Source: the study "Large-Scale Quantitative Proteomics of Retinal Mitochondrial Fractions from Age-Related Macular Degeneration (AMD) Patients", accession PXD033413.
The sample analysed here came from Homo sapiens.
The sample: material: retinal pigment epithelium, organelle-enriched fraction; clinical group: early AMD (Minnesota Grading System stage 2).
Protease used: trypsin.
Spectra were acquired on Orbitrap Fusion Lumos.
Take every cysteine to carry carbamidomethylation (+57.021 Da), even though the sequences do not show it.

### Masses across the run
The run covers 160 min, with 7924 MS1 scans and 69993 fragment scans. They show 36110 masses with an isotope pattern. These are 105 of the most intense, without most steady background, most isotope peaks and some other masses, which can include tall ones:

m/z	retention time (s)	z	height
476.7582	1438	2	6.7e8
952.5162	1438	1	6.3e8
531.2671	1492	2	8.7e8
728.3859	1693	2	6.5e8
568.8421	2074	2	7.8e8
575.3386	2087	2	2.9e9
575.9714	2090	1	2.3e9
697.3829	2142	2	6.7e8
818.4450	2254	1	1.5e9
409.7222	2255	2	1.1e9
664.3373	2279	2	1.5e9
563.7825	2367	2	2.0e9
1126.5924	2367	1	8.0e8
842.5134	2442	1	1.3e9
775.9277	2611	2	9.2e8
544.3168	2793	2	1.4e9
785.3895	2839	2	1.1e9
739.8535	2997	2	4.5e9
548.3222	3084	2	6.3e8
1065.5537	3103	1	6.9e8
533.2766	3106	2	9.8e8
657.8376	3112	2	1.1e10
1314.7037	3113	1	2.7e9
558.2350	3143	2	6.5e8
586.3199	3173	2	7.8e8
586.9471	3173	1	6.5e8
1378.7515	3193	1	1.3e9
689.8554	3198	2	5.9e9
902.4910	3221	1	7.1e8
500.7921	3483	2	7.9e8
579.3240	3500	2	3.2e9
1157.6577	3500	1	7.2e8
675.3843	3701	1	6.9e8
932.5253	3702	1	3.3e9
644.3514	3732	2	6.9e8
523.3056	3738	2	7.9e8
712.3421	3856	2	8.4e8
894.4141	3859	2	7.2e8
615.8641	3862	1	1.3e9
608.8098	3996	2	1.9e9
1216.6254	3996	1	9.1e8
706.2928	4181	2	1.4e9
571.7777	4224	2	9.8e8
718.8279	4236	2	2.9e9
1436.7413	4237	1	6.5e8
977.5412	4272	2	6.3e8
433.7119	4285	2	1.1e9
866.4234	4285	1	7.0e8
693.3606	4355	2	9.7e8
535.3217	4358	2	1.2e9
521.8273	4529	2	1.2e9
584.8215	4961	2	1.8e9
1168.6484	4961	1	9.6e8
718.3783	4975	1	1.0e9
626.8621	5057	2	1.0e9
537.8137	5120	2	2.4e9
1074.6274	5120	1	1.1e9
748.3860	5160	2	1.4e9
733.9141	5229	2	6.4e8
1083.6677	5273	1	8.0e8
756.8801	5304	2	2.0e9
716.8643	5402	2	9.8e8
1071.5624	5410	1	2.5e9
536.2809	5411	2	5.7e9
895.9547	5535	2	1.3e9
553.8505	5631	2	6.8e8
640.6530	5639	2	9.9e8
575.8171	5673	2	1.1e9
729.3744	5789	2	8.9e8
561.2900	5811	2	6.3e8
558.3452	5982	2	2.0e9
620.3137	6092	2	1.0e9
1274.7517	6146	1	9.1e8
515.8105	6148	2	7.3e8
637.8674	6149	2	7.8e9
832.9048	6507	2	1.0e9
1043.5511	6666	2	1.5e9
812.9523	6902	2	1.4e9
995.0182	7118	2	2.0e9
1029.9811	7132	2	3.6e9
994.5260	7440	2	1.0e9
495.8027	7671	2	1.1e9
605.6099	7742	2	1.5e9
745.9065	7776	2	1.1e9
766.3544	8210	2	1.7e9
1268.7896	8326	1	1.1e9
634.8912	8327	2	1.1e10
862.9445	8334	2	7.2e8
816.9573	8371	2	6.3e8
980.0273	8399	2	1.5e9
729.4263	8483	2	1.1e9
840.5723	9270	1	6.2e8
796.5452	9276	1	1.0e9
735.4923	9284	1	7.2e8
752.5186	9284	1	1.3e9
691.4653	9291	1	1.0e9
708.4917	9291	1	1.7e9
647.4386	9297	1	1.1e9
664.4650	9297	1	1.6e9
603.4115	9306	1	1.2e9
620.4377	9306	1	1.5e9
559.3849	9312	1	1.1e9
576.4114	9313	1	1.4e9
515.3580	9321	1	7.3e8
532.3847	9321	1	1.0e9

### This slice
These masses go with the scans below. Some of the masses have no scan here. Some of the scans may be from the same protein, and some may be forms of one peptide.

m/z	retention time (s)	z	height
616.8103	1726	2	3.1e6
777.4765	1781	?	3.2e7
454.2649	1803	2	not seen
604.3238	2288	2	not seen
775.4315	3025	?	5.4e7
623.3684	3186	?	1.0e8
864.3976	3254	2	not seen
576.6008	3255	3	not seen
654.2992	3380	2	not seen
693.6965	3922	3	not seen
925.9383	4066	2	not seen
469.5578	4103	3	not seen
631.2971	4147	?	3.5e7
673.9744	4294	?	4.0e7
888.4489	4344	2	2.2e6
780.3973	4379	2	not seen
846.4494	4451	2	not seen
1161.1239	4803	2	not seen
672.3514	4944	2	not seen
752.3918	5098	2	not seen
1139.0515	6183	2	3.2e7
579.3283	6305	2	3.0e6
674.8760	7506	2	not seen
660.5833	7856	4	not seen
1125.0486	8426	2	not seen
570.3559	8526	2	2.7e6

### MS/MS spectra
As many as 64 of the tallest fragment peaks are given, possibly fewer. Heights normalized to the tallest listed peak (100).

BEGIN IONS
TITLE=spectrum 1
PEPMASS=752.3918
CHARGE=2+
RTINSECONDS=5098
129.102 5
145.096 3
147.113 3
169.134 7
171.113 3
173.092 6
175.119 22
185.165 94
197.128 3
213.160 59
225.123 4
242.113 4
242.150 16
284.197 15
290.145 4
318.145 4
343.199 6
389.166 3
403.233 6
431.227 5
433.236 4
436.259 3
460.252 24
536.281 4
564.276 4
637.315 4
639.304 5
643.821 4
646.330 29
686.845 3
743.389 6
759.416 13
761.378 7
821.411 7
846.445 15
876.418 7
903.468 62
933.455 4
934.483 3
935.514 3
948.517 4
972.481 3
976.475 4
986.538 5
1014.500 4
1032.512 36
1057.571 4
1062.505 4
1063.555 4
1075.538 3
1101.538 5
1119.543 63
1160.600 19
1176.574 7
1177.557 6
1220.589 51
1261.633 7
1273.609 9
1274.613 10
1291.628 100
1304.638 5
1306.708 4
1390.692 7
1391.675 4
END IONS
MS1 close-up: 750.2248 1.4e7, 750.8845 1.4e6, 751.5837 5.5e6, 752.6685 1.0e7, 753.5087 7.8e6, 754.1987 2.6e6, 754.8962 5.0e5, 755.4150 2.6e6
Interpreted peaks:
| m/z | ion |
|---|---|
| 175.119 | y_1 +R |
| 290.145 | y_2 +D |
| 403.233 | y_3 +L |
| 460.252 | y_4 +G |
| 646.330 | y_5 +W |
| 759.416 | y_6 +L |
| 846.445 | y_7 +S |
| 903.468 | y_8 +G |
| 1032.512 | y_9 +E |
| 1119.543 | y_10 +S |
| 1220.589 | y_11 +T |
| 1291.628 | y_12 +A |
| 1390.692 | y_13 +V |
| 213.160 | b_2 +IV |
| 284.197 | b_3 +A |
| 1014.500 | y_9-H2O |
| 1273.609 | y_12-H2O |
| 637.315 | y_12-H2O^2 |
| 686.845 | y_13-H2O^2 |
| 185.165 | a_2 |
| 743.389 | prec-H2O^2 |
| 145.096 | AT-CO internal |
| 171.113 | VA internal |
| 173.092 | AT internal |
| 389.166 | ATSE internal |
| 1274.613 | y_12-H2O M+1 |
Peptide: IVATSEGSLWGLDR, confident, 99%
From: cAMP-dependent protein kinase type II-alpha regulatory subunit (PRKAR2A, P13861)

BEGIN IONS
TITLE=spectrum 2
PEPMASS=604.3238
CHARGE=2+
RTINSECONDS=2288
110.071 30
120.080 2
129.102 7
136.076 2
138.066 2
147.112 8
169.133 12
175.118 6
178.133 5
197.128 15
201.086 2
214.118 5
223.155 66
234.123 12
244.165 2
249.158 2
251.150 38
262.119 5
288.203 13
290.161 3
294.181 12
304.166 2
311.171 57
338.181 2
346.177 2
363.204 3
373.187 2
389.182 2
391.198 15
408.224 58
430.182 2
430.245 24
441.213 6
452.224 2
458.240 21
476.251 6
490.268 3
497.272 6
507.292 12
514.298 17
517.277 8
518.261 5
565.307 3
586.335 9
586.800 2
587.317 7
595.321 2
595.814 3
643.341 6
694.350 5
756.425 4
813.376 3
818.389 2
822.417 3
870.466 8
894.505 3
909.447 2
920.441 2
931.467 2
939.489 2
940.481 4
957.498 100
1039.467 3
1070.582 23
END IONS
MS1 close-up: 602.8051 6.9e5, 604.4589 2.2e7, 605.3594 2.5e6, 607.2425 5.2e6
Interpreted peaks:
| m/z | ion |
|---|---|
| 175.118 | y_1 +R |
| 288.203 | y_2 +L |
| 514.298 | y_4 +PE |
| 643.341 | y_5 +E |
| 756.425 | y_6 +L |
| 870.466 | y_7 +N |
| 957.498 | y_8 +S |
| 1070.582 | y_9 +I |
| 251.150 | b_2 +HI |
| 338.181 | b_3 +S |
| 452.224 | b_4 +N |
| 565.307 | b_5 +L |
| 694.350 | b_6 +E |
| 920.441 | b_8 +PE |
| 497.272 | y_4-NH3 |
| 939.489 | y_8-H2O |
| 940.481 | y_8-NH3 |
| 223.155 | a_2 |
| 595.321 | prec-H2O^2 |
| 595.814 | prec-NH3^2 |
| 110.071 | imm H |
Peptide: HISNLEPELR, confident, 99%
From: Sideroflexin-3 (SFXN3, Q9BWM7)

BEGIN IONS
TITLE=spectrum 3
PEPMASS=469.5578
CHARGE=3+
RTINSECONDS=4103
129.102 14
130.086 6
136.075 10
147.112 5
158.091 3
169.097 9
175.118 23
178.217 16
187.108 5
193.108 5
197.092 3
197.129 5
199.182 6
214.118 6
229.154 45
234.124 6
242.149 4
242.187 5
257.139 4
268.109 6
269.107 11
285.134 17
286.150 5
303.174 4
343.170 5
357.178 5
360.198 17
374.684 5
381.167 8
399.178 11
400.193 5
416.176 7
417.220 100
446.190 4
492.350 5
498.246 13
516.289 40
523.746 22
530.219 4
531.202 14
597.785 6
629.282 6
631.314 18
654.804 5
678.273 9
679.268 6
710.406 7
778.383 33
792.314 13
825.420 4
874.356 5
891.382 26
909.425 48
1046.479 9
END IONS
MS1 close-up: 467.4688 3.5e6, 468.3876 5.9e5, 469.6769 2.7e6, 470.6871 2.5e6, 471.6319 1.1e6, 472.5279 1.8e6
Interpreted peaks:
| m/z | ion |
|---|---|
| 175.118 | y_1 +R |
| 303.174 | y_2 +Q |
| 360.198 | y_3 +G |
| 417.220 | y_4 +G |
| 516.289 | y_5 +V |
| 631.314 | y_6 +D |
| 778.383 | y_7 +F |
| 909.425 | y_8 +M |
| 1046.479 | y_9 +H |
| 523.746 | y_9^2 |
| 214.118 | b_2 +VN |
| 498.246 | b_4 +FH |
| 629.282 | b_5 +M |
| 891.382 | b_7 +FD |
| 446.190 | b_7^2 |
| 158.091 | y_1-NH3 |
| 286.150 | y_2-NH3 |
| 400.193 | y_4-NH3 |
| 197.092 | b_2-NH3 |
| 343.170 | b_3-H2O |
| 874.356 | b_7-NH3 |
| 257.139 | FH-CO internal |
| 269.107 | HM internal |
| 285.134 | FH internal |
| 399.178 | NFH internal |
| 416.176 | FHM internal |
| 530.219 | NFHM internal |
| 531.202 | HMFD internal |
Peptide: VNFHMFDVGGQR, confident, 99%
From: Guanine nucleotide-binding protein G(s) subunit alpha isoforms short (GNAS, P63092) (or a close relative)

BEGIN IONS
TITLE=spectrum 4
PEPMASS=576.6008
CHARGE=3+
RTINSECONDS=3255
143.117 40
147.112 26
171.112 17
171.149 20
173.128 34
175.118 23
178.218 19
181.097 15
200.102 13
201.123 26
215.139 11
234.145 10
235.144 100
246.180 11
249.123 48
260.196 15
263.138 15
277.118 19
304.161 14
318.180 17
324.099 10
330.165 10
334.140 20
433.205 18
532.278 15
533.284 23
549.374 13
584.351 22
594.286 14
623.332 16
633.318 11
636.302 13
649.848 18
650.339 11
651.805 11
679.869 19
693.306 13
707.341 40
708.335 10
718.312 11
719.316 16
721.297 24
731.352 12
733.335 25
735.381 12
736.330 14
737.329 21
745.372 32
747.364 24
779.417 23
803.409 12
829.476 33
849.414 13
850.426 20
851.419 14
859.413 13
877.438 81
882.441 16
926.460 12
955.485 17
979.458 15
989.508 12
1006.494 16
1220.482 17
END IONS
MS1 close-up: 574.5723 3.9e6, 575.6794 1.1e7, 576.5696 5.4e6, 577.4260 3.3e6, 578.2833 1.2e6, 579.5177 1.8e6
Interpreted peaks:
| m/z | ion |
|---|---|
| 246.180 | y_2 +KV |
| 533.284 | y_5 +TGE |
| 745.372 | y_7 +PD |
| 882.441 | y_8 +H |
| 594.286 | y_11^2 +SAF |
| 651.805 | y_12^2 +D |
| 733.335 | y_13^2 +Y |
| 263.138 | b_2 +YV |
| 433.205 | y_8-NH3^2 |
| 235.144 | a_2 |
Peptide: YVYDSAFHPDTGEKV, confident, 99%
From: Sideroflexin-3 (SFXN3, Q9BWM7)

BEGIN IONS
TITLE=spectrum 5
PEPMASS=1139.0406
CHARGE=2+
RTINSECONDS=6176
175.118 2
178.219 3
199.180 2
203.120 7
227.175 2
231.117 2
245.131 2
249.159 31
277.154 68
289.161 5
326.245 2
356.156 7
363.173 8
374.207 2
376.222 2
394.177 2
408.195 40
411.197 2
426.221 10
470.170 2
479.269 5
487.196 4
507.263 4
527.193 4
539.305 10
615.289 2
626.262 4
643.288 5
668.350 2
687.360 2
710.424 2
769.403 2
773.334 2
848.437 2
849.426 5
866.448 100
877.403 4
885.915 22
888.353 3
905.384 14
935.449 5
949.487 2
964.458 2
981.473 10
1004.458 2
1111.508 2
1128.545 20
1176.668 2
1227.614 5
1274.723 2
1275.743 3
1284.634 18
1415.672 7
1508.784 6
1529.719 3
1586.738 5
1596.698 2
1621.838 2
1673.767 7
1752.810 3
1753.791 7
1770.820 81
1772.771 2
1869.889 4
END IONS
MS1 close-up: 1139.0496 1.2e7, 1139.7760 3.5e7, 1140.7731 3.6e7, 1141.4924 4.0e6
Interpreted peaks:
| m/z | ion |
|---|---|
| 175.118 | y_1 +R |
| 289.161 | y_2 +N |
| 426.221 | y_3 +H |
| 539.305 | y_4 +I |
| 668.350 | y_5 +E |
| 866.448 | y_7 +PT |
| 981.473 | y_8 +D |
| 1128.545 | y_9 +F |
| 1227.614 | y_10 +V |
| 1284.634 | y_11 +G |
| 1415.672 | y_12 +M |
| 1529.719 | y_13 +N |
| 1586.738 | y_14 +G |
| 1673.767 | y_15 +S |
| 1770.820 | y_16 +P |
| 885.915 | y_16^2 |
| 1869.889 | y_17 +V |
| 935.449 | y_17^2 |
| 277.154 | b_2 +YI |
| 408.195 | b_3 +M |
| 507.263 | b_4 +V |
| 848.437 | y_7-H2O |
| 849.426 | y_7-NH3 |
| 1111.508 | y_9-NH3 |
| 1752.810 | y_16-H2O |
| 1753.791 | y_16-NH3 |
| 877.403 | y_16-NH3^2 |
| 249.159 | a_2 |
| 479.269 | a_4 |
| 203.120 | MV-CO internal |
| 231.117 | MV internal |
| 245.131 | IM internal |
| 356.156 | PSGN internal |
| 487.196 | PSGNM internal |
Peptide: YIMVPSGNMGVFDPTEIHNR, confident, 99%
From: Protein cornichon homolog 4 (CNIH4, Q9P003)

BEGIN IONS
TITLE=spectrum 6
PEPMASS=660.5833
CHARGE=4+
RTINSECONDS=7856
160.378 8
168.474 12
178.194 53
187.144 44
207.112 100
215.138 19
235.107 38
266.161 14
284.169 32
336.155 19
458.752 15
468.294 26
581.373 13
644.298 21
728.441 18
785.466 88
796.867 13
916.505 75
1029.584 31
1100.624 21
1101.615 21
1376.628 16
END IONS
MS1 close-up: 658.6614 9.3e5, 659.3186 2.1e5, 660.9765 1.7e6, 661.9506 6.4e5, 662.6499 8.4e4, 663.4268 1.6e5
Interpreted peaks:
| m/z | ion |
|---|---|
| 284.169 | y_2 +HK |
| 468.294 | y_4 +LA |
| 581.373 | y_5 +I |
| 728.441 | y_6 +F |
| 785.466 | y_7 +G |
| 916.505 | y_8 +M |
| 458.752 | y_8^2 |
| 1029.584 | y_9 +I |
| 1100.624 | y_10 +A |
| 235.107 | b_2 +AY |
| 336.155 | b_3 +T |
| 266.161 | y_2-H2O |
| 644.298 | b_12-H2O^2 |
| 796.867 | b_15-H2O^2 |
| 207.112 | a_2 |
| 187.144 | TL-CO internal |
| 215.138 | TL internal |
Peptide: AYTLDDTKPEGNYAAIMGFILAHK, probable, 90%
From: Amine oxidase [flavin-containing] B (MAOB, P27338)

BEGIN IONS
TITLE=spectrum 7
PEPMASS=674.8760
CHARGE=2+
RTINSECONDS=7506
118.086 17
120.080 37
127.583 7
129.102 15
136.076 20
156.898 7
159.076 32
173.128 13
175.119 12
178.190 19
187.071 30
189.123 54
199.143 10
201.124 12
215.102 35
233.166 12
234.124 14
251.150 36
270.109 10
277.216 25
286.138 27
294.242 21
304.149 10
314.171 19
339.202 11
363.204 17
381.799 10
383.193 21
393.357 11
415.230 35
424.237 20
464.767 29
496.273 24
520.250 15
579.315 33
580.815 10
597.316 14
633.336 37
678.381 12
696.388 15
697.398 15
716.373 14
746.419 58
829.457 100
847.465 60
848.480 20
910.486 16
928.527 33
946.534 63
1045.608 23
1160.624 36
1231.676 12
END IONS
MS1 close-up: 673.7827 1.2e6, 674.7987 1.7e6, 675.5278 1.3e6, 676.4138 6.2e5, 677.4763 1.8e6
Interpreted peaks:
| m/z | ion |
|---|---|
| 118.086 | y_1 +V |
| 189.123 | y_2 +A |
| 304.149 | y_3 +D |
| 251.150 | b_2 +LH |
| 520.250 | b_5 +PGD |
| 633.336 | b_6 +L |
| 746.419 | b_7 +I |
| 847.465 | b_8 +T |
| 424.237 | b_8^2 |
| 946.534 | b_9 +V |
| 1045.608 | b_10 +V |
| 1160.624 | b_11 +D |
| 580.815 | b_11^2 |
| 1231.676 | b_12 +A |
| 286.138 | y_3-H2O |
| 829.457 | b_8-H2O |
| 415.230 | b_8-H2O^2 |
| 928.527 | b_9-H2O |
| 464.767 | b_9-H2O^2 |
| 159.076 | DA-CO internal |
| 173.128 | TV-CO internal |
| 187.071 | DA internal |
| 199.143 | VV internal |
| 201.124 | TV internal |
| 215.102 | VD internal |
| 270.109 | PGD internal |
| 314.171 | VVD internal |
| 383.193 | PGDL internal |
| 496.273 | PGDLI internal |
Peptide: LHPGDLITVVDAV, confident, 99%
From: NBAS subunit of NRZ tethering complex (NBAS, A2RRP1)

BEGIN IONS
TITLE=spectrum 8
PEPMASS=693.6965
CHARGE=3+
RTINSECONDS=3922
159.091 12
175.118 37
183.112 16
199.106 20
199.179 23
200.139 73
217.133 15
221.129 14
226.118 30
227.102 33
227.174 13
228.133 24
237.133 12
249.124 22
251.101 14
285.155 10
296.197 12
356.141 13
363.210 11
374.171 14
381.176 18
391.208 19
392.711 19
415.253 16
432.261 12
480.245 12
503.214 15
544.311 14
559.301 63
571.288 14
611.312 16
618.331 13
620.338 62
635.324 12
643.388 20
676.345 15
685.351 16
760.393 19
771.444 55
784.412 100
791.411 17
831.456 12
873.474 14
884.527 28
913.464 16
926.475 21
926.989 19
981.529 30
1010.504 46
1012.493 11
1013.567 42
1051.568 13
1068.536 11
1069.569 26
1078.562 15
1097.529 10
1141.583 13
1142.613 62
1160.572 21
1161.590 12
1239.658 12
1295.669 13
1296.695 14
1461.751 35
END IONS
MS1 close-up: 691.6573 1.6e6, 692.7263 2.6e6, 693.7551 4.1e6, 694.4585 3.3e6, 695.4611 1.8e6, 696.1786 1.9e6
Interpreted peaks:
| m/z | ion |
|---|---|
| 175.118 | y_1 +R |
| 559.301 | y_5 |
| 784.412 | y_7 +PQ |
| 392.711 | y_7^2 |
| 913.464 | y_8 +E |
| 1010.504 | y_9 +P |
| 1097.529 | y_10 +S |
| 1461.751 | y_14 |
| 926.475 | y_18^2 |
| 228.133 | b_2 +NL |
| 285.155 | b_3 +G |
| 618.331 | b_6 +PVH |
| 1069.569 | b_11 |
| 1295.669 | b_13 +PE |
| 1051.568 | b_11-H2O |
| 200.139 | a_2 |
| 391.208 | GPVH internal |
Peptide: NLGPVHPGPLSPEPQPMGVR, probable, 90%
From: Type 1 phosphatidylinositol 4,5-bisphosphate 4-phosphatase (PIP4P1, Q86T03)

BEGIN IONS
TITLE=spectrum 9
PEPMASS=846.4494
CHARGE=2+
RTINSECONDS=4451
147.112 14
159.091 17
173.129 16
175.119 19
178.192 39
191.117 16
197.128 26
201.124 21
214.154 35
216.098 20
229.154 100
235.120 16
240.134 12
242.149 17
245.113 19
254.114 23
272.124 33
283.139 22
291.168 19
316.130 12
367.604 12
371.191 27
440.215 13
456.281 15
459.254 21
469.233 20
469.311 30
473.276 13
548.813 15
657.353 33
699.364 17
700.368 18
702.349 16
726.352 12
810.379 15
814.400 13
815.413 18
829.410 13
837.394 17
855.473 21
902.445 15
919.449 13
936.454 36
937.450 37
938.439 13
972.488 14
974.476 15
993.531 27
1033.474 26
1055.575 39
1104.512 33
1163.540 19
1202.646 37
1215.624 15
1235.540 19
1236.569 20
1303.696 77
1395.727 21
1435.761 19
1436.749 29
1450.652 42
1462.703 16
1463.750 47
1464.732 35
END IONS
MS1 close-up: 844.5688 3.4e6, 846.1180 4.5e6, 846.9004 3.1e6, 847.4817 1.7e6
Interpreted peaks:
| m/z | ion |
|---|---|
| 229.154 | y_2 +PI |
| 699.364 | y_7 |
| 855.473 | y_8 +R |
| 1055.575 | y_10 +TV |
| 1202.646 | y_11 +F |
| 1303.696 | y_12 +T |
| 993.531 | b_9 |
| 1463.750 | b_14 |
| 272.124 | b_3-H2O |
| 371.191 | b_4-H2O |
Peptide: STTVTFTVRPGTSQPI, probable, 90%
From: SH3 and multiple ankyrin repeat domains protein 2 (SHANK2, Q9UPX8)

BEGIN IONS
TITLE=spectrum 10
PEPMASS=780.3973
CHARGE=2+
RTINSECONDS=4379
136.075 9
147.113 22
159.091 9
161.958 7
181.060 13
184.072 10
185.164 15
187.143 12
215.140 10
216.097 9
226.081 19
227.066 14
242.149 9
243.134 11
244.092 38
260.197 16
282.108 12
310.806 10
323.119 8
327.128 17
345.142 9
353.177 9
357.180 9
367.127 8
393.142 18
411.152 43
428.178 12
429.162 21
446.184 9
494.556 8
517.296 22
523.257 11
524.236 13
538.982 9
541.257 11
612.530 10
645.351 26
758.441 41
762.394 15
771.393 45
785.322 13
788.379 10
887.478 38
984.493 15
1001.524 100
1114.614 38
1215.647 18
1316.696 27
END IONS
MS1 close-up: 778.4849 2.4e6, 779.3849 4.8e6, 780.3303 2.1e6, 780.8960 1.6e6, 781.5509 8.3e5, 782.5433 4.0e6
Interpreted peaks:
| m/z | ion |
|---|---|
| 147.113 | y_1 +K |
| 260.197 | y_2 +L |
| 517.296 | y_4 +EQ |
| 645.351 | y_5 +Q |
| 758.441 | y_6 +L |
| 887.478 | y_7 +E |
| 1001.524 | y_8 +N |
| 1114.614 | y_9 +L |
| 1215.647 | y_10 +T |
| 1316.696 | y_11 +T |
| 244.092 | b_2 +QD |
| 345.142 | b_3 +T |
| 446.184 | b_4 +T |
| 984.493 | y_8-NH3 |
| 226.081 | b_2-H2O |
| 227.066 | b_2-NH3 |
| 327.128 | b_3-H2O |
| 428.178 | b_4-H2O |
| 429.162 | b_4-NH3 |
| 541.257 | b_5-H2O |
| 785.322 | b_7-NH3 |
| 216.097 | a_2 |
| 771.393 | prec-H2O^2 |
| 187.143 | TL-CO internal |
| 215.140 | TL internal |
| 242.149 | LQ internal |
| 243.134 | EL internal |
Peptide: QDTTLNELQEQLK, confident, 99%
From: Golgin subfamily A member 4 (GOLGA4, Q13439)

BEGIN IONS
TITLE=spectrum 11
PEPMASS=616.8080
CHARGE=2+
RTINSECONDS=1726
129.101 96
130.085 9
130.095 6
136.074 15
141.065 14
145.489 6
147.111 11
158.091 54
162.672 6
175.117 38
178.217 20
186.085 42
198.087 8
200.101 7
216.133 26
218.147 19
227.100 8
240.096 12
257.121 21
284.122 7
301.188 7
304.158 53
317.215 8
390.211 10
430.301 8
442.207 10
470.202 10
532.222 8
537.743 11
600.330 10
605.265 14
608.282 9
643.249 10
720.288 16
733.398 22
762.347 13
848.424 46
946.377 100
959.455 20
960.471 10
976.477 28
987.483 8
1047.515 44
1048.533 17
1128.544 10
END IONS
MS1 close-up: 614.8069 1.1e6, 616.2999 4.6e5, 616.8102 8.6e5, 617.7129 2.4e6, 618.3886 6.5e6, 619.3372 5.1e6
Interpreted peaks:
| m/z | ion |
|---|---|
| 147.111 | y_1 +K |
| 218.147 | y_2 +A |
| 317.215 | y_3 +V |
| 430.301 | y_4 +L |
| 733.398 | y_7 +STD |
| 848.424 | y_8 +D |
| 976.477 | y_9 +Q |
| 1047.515 | y_10 +A |
| 186.085 | b_2 +NA |
| 257.121 | b_3 +A |
| 129.101 | y_1-H2O |
| 130.085 | y_1-NH3 |
| 959.455 | y_9-NH3 |
| 240.096 | b_3-NH3 |
| 158.091 | a_2 |
| 608.282 | prec-NH3^2 |
Peptide: NAAQDSTDLVAK, confident, 99%
From: T-complex protein 1 subunit alpha (TCP1, P17987)

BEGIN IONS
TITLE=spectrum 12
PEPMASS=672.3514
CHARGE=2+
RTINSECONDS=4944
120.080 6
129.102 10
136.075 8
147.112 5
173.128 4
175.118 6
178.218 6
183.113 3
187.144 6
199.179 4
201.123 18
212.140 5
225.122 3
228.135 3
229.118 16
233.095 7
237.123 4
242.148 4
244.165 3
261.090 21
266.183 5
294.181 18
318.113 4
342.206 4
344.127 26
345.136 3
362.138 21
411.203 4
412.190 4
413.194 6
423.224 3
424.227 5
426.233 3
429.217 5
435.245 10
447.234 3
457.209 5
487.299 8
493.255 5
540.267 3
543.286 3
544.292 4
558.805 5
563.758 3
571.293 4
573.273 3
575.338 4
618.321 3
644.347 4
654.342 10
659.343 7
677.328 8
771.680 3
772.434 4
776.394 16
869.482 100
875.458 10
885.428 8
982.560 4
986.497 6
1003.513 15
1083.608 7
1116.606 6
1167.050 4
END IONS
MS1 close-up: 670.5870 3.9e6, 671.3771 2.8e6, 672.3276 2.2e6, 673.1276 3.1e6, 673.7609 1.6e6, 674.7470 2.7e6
Interpreted peaks:
| m/z | ion |
|---|---|
| 175.118 | y_1 +R |
| 487.299 | y_4 +LQA |
| 659.343 | y_6 +GD |
| 772.434 | y_7 +L |
| 869.482 | y_8 +P |
| 435.245 | y_8^2 |
| 982.560 | y_9 +I |
| 1083.608 | y_10 +T |
| 261.090 | b_2 +ME |
| 362.138 | b_3 +T |
| 426.233 | y_8-H2O^2 |
| 344.127 | b_3-H2O |
| 457.209 | b_4-H2O |
| 233.095 | a_2 |
| 201.123 | DL-CO internal |
| 229.118 | DL internal |
| 242.148 | LQ internal |
Peptide: METIPLGDLQAR, confident, 99%
From: Taperin (TPRN, Q4KMQ1)

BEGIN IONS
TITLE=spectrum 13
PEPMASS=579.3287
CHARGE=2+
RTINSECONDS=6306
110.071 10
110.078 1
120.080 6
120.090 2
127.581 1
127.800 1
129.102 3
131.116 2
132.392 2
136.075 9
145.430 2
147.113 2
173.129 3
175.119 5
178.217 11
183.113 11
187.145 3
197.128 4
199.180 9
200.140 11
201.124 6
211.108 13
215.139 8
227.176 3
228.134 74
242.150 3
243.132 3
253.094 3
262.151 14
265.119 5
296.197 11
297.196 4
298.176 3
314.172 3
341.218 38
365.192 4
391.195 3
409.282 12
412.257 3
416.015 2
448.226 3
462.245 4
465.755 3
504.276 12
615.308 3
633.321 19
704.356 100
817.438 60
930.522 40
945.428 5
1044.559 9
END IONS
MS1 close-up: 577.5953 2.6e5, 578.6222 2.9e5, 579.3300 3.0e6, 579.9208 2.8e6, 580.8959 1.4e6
Interpreted peaks:
| m/z | ion |
|---|---|
| 175.119 | y_1 +R |
| 262.151 | y_2 +S |
| 391.195 | y_3 +E |
| 504.276 | y_4 +L |
| 633.321 | y_5 +E |
| 704.356 | y_6 +A |
| 817.438 | y_7 +I |
| 930.522 | y_8 +L |
| 1044.559 | y_9 +N |
| 228.134 | b_2 +LN |
| 341.218 | b_3 +L |
| 615.308 | y_5-H2O |
| 211.108 | b_2-NH3 |
| 200.140 | a_2 |
| 199.180 | LI-CO internal |
| 215.139 | EL-CO internal |
| 227.176 | LI internal |
| 243.132 | EL internal |
| 314.172 | IAE internal |
| 412.257 | NLIA internal |
Peptide: LNLIAELESR, confident, 99%
From: Surfeit locus protein 1 (SURF1, Q15526)

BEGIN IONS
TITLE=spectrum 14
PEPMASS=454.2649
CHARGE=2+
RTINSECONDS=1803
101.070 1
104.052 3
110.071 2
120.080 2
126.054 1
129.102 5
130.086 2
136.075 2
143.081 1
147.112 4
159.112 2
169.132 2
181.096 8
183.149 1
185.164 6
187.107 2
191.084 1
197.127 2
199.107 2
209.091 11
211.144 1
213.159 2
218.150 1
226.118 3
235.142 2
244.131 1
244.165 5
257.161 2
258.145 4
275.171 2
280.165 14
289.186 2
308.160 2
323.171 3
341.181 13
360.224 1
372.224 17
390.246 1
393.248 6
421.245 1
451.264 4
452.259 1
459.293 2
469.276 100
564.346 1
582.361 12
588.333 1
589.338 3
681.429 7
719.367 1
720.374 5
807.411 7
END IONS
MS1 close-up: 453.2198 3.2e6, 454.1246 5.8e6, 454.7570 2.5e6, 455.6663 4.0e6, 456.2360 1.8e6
Interpreted peaks:
| m/z | ion |
|---|---|
| 147.112 | y_1 +K |
| 275.171 | y_2 +Q |
| 372.224 | y_3 +P |
| 469.276 | y_4 +P |
| 235.142 | y_4^2 |
| 582.361 | y_5 +L |
| 681.429 | y_6 +V |
| 129.102 | y_1-H2O |
| 130.086 | y_1-NH3 |
| 257.161 | y_2-H2O |
| 258.145 | y_2-NH3 |
| 451.264 | y_4-H2O |
| 209.091 | b_2-H2O |
| 308.160 | b_3-H2O |
| 421.245 | b_4-H2O |
| 199.107 | a_2 |
| 169.132 | PV-CO internal |
| 183.149 | LP-CO internal |
| 185.164 | VL-CO internal |
| 197.127 | PV internal |
| 211.144 | LP internal |
| 213.159 | VL internal |
| 226.118 | PQ internal |
| 323.171 | PPQ internal |
| 101.070 | imm Q |
Peptide: EPVLPPQK, confident, 99%
From: NADH dehydrogenase [ubiquinone] 1 beta subcomplex subunit 6 (NDUFB6, O95139)

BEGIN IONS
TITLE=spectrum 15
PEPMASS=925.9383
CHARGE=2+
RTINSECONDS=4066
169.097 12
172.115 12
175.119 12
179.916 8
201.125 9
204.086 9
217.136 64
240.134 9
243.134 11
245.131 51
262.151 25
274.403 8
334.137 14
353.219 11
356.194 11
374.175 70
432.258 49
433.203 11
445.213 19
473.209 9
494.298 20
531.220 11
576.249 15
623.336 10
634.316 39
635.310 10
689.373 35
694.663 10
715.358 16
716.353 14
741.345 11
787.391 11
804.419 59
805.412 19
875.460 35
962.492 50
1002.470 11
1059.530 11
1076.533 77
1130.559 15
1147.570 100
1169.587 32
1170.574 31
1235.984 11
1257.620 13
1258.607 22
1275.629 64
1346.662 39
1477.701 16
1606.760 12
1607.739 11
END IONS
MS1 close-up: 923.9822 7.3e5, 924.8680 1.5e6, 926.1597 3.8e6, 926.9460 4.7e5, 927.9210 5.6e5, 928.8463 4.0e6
Interpreted peaks:
| m/z | ion |
|---|---|
| 175.119 | y_1 +R |
| 262.151 | y_2 +S |
| 432.258 | y_4 +AV |
| 634.316 | y_6 +SD |
| 804.419 | y_8 +GI |
| 875.460 | y_9 +A |
| 962.492 | y_10 +S |
| 1076.533 | y_11 +N |
| 1147.570 | y_12 +A |
| 1275.629 | y_13 +Q |
| 1346.662 | y_14 +A |
| 1477.701 | y_15 +M |
| 1606.760 | y_16 +E |
| 245.131 | b_2 +ML |
| 374.175 | b_3 +E |
| 576.249 | b_5 +MA |
| 787.391 | y_8-NH3 |
| 1257.620 | y_13-H2O |
| 1258.607 | y_13-NH3 |
| 217.136 | a_2 |
| 201.125 | IS internal |
| 243.134 | LE internal |
| 445.213 | LEMA internal |
Peptide: MLEMAQANSAGISDAVSR, confident, 99%
From: Golgin subfamily A member 4 (GOLGA4, Q13439)

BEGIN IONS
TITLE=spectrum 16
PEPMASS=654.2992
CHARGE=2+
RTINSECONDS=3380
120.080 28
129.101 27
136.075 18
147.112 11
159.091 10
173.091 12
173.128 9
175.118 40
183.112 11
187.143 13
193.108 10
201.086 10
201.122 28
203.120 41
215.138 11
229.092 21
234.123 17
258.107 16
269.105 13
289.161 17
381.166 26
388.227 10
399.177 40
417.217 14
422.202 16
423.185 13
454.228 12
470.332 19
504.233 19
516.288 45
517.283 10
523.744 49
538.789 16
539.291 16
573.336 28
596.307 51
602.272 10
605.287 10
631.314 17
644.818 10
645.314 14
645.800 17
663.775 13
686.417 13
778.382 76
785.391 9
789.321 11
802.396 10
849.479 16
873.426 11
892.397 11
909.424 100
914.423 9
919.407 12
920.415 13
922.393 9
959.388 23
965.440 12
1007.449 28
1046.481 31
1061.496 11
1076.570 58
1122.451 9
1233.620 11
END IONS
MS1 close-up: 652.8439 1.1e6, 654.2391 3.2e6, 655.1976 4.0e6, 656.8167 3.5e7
Relative to scan 3, the neutral mass is about 99.07 Da lighter. Recurring here: scan 3's y_1, y_4, y_5, y_6, y_7, y_8, y_9 and y_9^2. Shifted by that mass: that scan's b_4 to 399.177 (b_3 here).
Interpreted peaks:
| m/z | ion |
|---|---|
| 175.118 | y_1 +R |
| 417.217 | y_4 +GGQ |
| 516.288 | y_5 +V |
| 631.314 | y_6 +D |
| 778.382 | y_7 +F |
| 909.424 | y_8 +M |
| 1046.481 | y_9 +H |
| 523.744 | y_9^2 |
| 399.177 | b_3 +NFH |
| 892.397 | y_8-NH3 |
| 381.166 | b_3-H2O |
| 234.123 | a_2 |
| 120.080 | imm F |
Peptide: NFHMFDVGGQR, confident, 99%
From: Guanine nucleotide-binding protein G(s) subunit alpha isoforms short (GNAS, P63092) (or a close relative)

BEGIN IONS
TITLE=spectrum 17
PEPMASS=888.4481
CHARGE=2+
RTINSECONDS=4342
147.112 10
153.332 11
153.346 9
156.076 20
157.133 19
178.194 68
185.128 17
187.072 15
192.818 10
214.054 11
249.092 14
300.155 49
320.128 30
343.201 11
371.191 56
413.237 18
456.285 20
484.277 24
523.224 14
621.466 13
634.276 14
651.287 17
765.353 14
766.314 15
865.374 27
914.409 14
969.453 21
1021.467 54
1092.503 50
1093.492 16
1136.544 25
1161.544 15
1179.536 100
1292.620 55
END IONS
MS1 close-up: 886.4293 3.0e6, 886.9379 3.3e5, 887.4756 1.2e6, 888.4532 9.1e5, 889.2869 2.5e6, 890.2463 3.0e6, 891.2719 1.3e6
Interpreted peaks:
| m/z | ion |
|---|---|
| 156.076 | y_1 +H |
| 523.224 | y_4 +HET |
| 651.287 | y_5 +Q |
| 766.314 | y_6 +D |
| 865.374 | y_7 +V |
| 1021.467 | y_9 +GV |
| 1092.503 | y_10 +A |
| 1179.536 | y_11 +S |
| 1292.620 | y_12 +L |
| 185.128 | b_2 +AI |
| 371.191 | b_4 +GE |
| 484.277 | b_5 +L |
| 157.133 | a_2 |
| 187.072 | GE internal |
| 300.155 | IGE internal |
| 413.237 | IGEL internal |
Peptide: AIGELLSAGVVDQHETH, confident, 99%
From: Succinyl-CoA:glutarate CoA-transferase (SUGCT, Q9HAC7)

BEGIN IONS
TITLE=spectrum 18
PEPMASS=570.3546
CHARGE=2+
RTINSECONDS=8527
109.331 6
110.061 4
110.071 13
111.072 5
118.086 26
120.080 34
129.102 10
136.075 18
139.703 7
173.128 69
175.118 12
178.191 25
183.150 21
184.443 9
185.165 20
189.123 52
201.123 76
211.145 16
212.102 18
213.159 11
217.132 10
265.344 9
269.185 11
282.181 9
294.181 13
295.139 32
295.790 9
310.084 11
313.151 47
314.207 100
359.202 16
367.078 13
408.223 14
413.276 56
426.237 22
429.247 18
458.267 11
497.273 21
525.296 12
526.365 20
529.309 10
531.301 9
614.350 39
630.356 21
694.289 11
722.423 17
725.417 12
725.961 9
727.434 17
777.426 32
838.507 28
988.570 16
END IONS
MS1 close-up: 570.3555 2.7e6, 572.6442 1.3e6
Interpreted peaks:
| m/z | ion |
|---|---|
| 118.086 | y_1 +V |
| 189.123 | y_2 +A |
| 614.350 | y_6 |
| 727.434 | y_7 +I |
| 201.123 | b_2 +SL |
| 314.207 | b_3 +L |
| 413.276 | b_4 +V |
| 526.365 | b_5 +I |
| 838.507 | b_8 +PNT |
| 173.128 | a_2 |
| 183.150 | IP-CO internal |
| 185.165 | LV-CO internal |
| 211.145 | IP internal |
| 212.102 | PN internal |
| 213.159 | LV internal |
| 295.139 | PNT-H2O internal |
| 313.151 | PNT internal |
| 426.237 | IPNT internal |
| 497.273 | PNTLA internal |
Peptide: SLLVIPNTLAV, confident, 99%
From: T-complex protein 1 subunit alpha (TCP1, P17987)

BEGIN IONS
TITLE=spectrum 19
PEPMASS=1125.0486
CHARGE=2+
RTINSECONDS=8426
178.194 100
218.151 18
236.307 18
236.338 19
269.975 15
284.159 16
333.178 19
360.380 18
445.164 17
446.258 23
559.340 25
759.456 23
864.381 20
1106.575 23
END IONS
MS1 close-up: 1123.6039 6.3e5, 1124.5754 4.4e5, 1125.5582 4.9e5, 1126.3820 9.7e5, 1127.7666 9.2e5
Interpreted peaks:
| m/z | ion |
|---|---|
| 218.151 | y_2 +AK |
| 333.178 | y_3 +D |
| 446.258 | y_4 +L |
| 559.340 | y_5 +L |
| 759.456 | y_7 +SL |
| 284.159 | b_3-H2O |
Peptide: TTVNDSNCDQELLSLLLDAK, probable, 90%
From: NBAS subunit of NRZ tethering complex (NBAS, A2RRP1)

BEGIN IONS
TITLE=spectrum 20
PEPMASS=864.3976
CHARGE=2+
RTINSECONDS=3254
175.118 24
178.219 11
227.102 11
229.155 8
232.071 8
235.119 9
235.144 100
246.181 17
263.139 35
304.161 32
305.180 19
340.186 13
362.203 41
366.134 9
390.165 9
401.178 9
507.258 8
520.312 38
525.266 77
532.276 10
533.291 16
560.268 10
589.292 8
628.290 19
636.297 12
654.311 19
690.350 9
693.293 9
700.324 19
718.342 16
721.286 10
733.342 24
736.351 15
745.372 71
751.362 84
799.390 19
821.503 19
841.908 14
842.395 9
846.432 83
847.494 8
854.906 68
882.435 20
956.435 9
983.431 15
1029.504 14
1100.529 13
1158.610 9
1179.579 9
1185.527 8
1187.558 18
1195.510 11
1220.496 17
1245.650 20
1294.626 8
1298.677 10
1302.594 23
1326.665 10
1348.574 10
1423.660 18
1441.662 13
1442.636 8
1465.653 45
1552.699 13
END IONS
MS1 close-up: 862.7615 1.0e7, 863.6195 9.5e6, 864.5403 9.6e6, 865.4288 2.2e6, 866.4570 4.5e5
The same neutral mass as scan 4, at another charge and at about the same time. The peaks in common include scan 4's b_2, y_2, y_5, y_7, y_8 and y_13^2.
Interpreted peaks:
| m/z | ion |
|---|---|
| 246.181 | y_2 +KV |
| 533.291 | y_5 +TGE |
| 745.372 | y_7 +PD |
| 882.435 | y_8 +H |
| 1029.504 | y_9 +F |
| 1100.529 | y_10 +A |
| 1187.558 | y_11 +S |
| 1302.594 | y_12 +D |
| 1465.653 | y_13 +Y |
| 733.342 | y_13^2 |
| 263.139 | b_2 +YV |
| 983.431 | b_8 |
| 1195.510 | b_10 +PD |
| 229.155 | y_2-NH3 |
| 235.144 | a_2 |
| 628.290 | PDTGEK internal |
Peptide: YVYDSAFHPDTGEKV, confident, 99%
From: Sideroflexin-3 (SFXN3, Q9BWM7)

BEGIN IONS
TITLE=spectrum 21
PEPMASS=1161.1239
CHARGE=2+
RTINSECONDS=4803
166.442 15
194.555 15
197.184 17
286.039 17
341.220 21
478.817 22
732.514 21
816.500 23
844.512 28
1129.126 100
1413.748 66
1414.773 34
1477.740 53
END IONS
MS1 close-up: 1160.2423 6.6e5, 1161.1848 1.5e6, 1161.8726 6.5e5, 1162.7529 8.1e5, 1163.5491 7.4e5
Interpreted peaks:
| m/z | ion |
|---|---|
| 1477.740 | y_14 |
| 341.220 | b_3 +IIN |
| 844.512 | b_8 |
| 1413.748 | y_14-CH4SO |
| 1129.126 | prec-CH4SO^2 |
Peptide: IINLGPVHPGPLSPEPQPM(ox)GVR, possible, 60%
From: Type 1 phosphatidylinositol 4,5-bisphosphate 4-phosphatase (PIP4P1, Q86T03), if the peptide is right

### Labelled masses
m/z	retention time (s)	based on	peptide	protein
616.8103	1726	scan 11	NAAQDSTDLVAK	TCP1
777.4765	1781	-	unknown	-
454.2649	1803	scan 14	EPVLPPQK	NDUFB6
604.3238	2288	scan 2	HISNLEPELR	SFXN3
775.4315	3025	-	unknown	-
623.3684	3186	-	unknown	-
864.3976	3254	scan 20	YVYDSAFHPDTGEKV	SFXN3
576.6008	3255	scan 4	YVYDSAFHPDTGEKV	SFXN3
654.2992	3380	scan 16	NFHMFDVGGQR	GNAS (or a close relative)
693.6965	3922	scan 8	NLGPVHPGPLSPEPQPMGVR	PIP4P1
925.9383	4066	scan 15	MLEMAQANSAGISDAVSR	GOLGA4
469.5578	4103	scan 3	VNFHMFDVGGQR	GNAS (or a close relative)
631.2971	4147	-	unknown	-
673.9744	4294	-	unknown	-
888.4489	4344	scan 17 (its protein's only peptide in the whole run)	AIGELLSAGVVDQHETH	SUGCT (rests on one peptide)
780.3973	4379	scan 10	QDTTLNELQEQLK	GOLGA4
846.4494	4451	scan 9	STTVTFTVRPGTSQPI	SHANK2
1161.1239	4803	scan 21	IINLGPVHPGPLSPEPQPM(ox)GVR (uncertain)	PIP4P1, if the peptide is right
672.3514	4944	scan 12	METIPLGDLQAR	TPRN
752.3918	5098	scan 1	IVATSEGSLWGLDR	PRKAR2A
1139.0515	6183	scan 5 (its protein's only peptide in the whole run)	YIMVPSGNMGVFDPTEIHNR	CNIH4 (rests on one peptide)
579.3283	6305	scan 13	LNLIAELESR	SURF1
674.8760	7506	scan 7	LHPGDLITVVDAV	NBAS
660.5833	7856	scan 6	AYTLDDTKPEGNYAAIMGFILAHK	MAOB
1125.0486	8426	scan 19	TTVNDSNCDQELLSLLLDAK	NBAS
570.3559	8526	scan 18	SLLVIPNTLAV	TCP1

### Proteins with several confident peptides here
- Scans 2, 4 and 20: 2 peptides of Sideroflexin-3 (SFXN3, Q9BWM7). These scans cover residues 72-86 and 293-302 of its 321 residues.
- Scans 3 and 16: 2 peptides of Guanine nucleotide-binding protein G(s) subunit alpha isoforms short (GNAS, P63092). These scans cover residues 217-228 of its 394 residues. Each could also come from a close relative.
- Scans 7 and 19: 2 peptides of NBAS subunit of NRZ tethering complex (NBAS, A2RRP1). These scans cover residues 1887-1899 and 2279-2298 of its 2371 residues.
- Scans 10 and 15: 2 peptides of Golgin subfamily A member 4 (GOLGA4, Q13439). These scans cover residues 1003-1020 and 1104-1116 of its 2230 residues.
- Scans 11 and 18: 2 peptides of T-complex protein 1 subunit alpha (TCP1, P17987). These scans cover residues 444-466 of its 556 residues.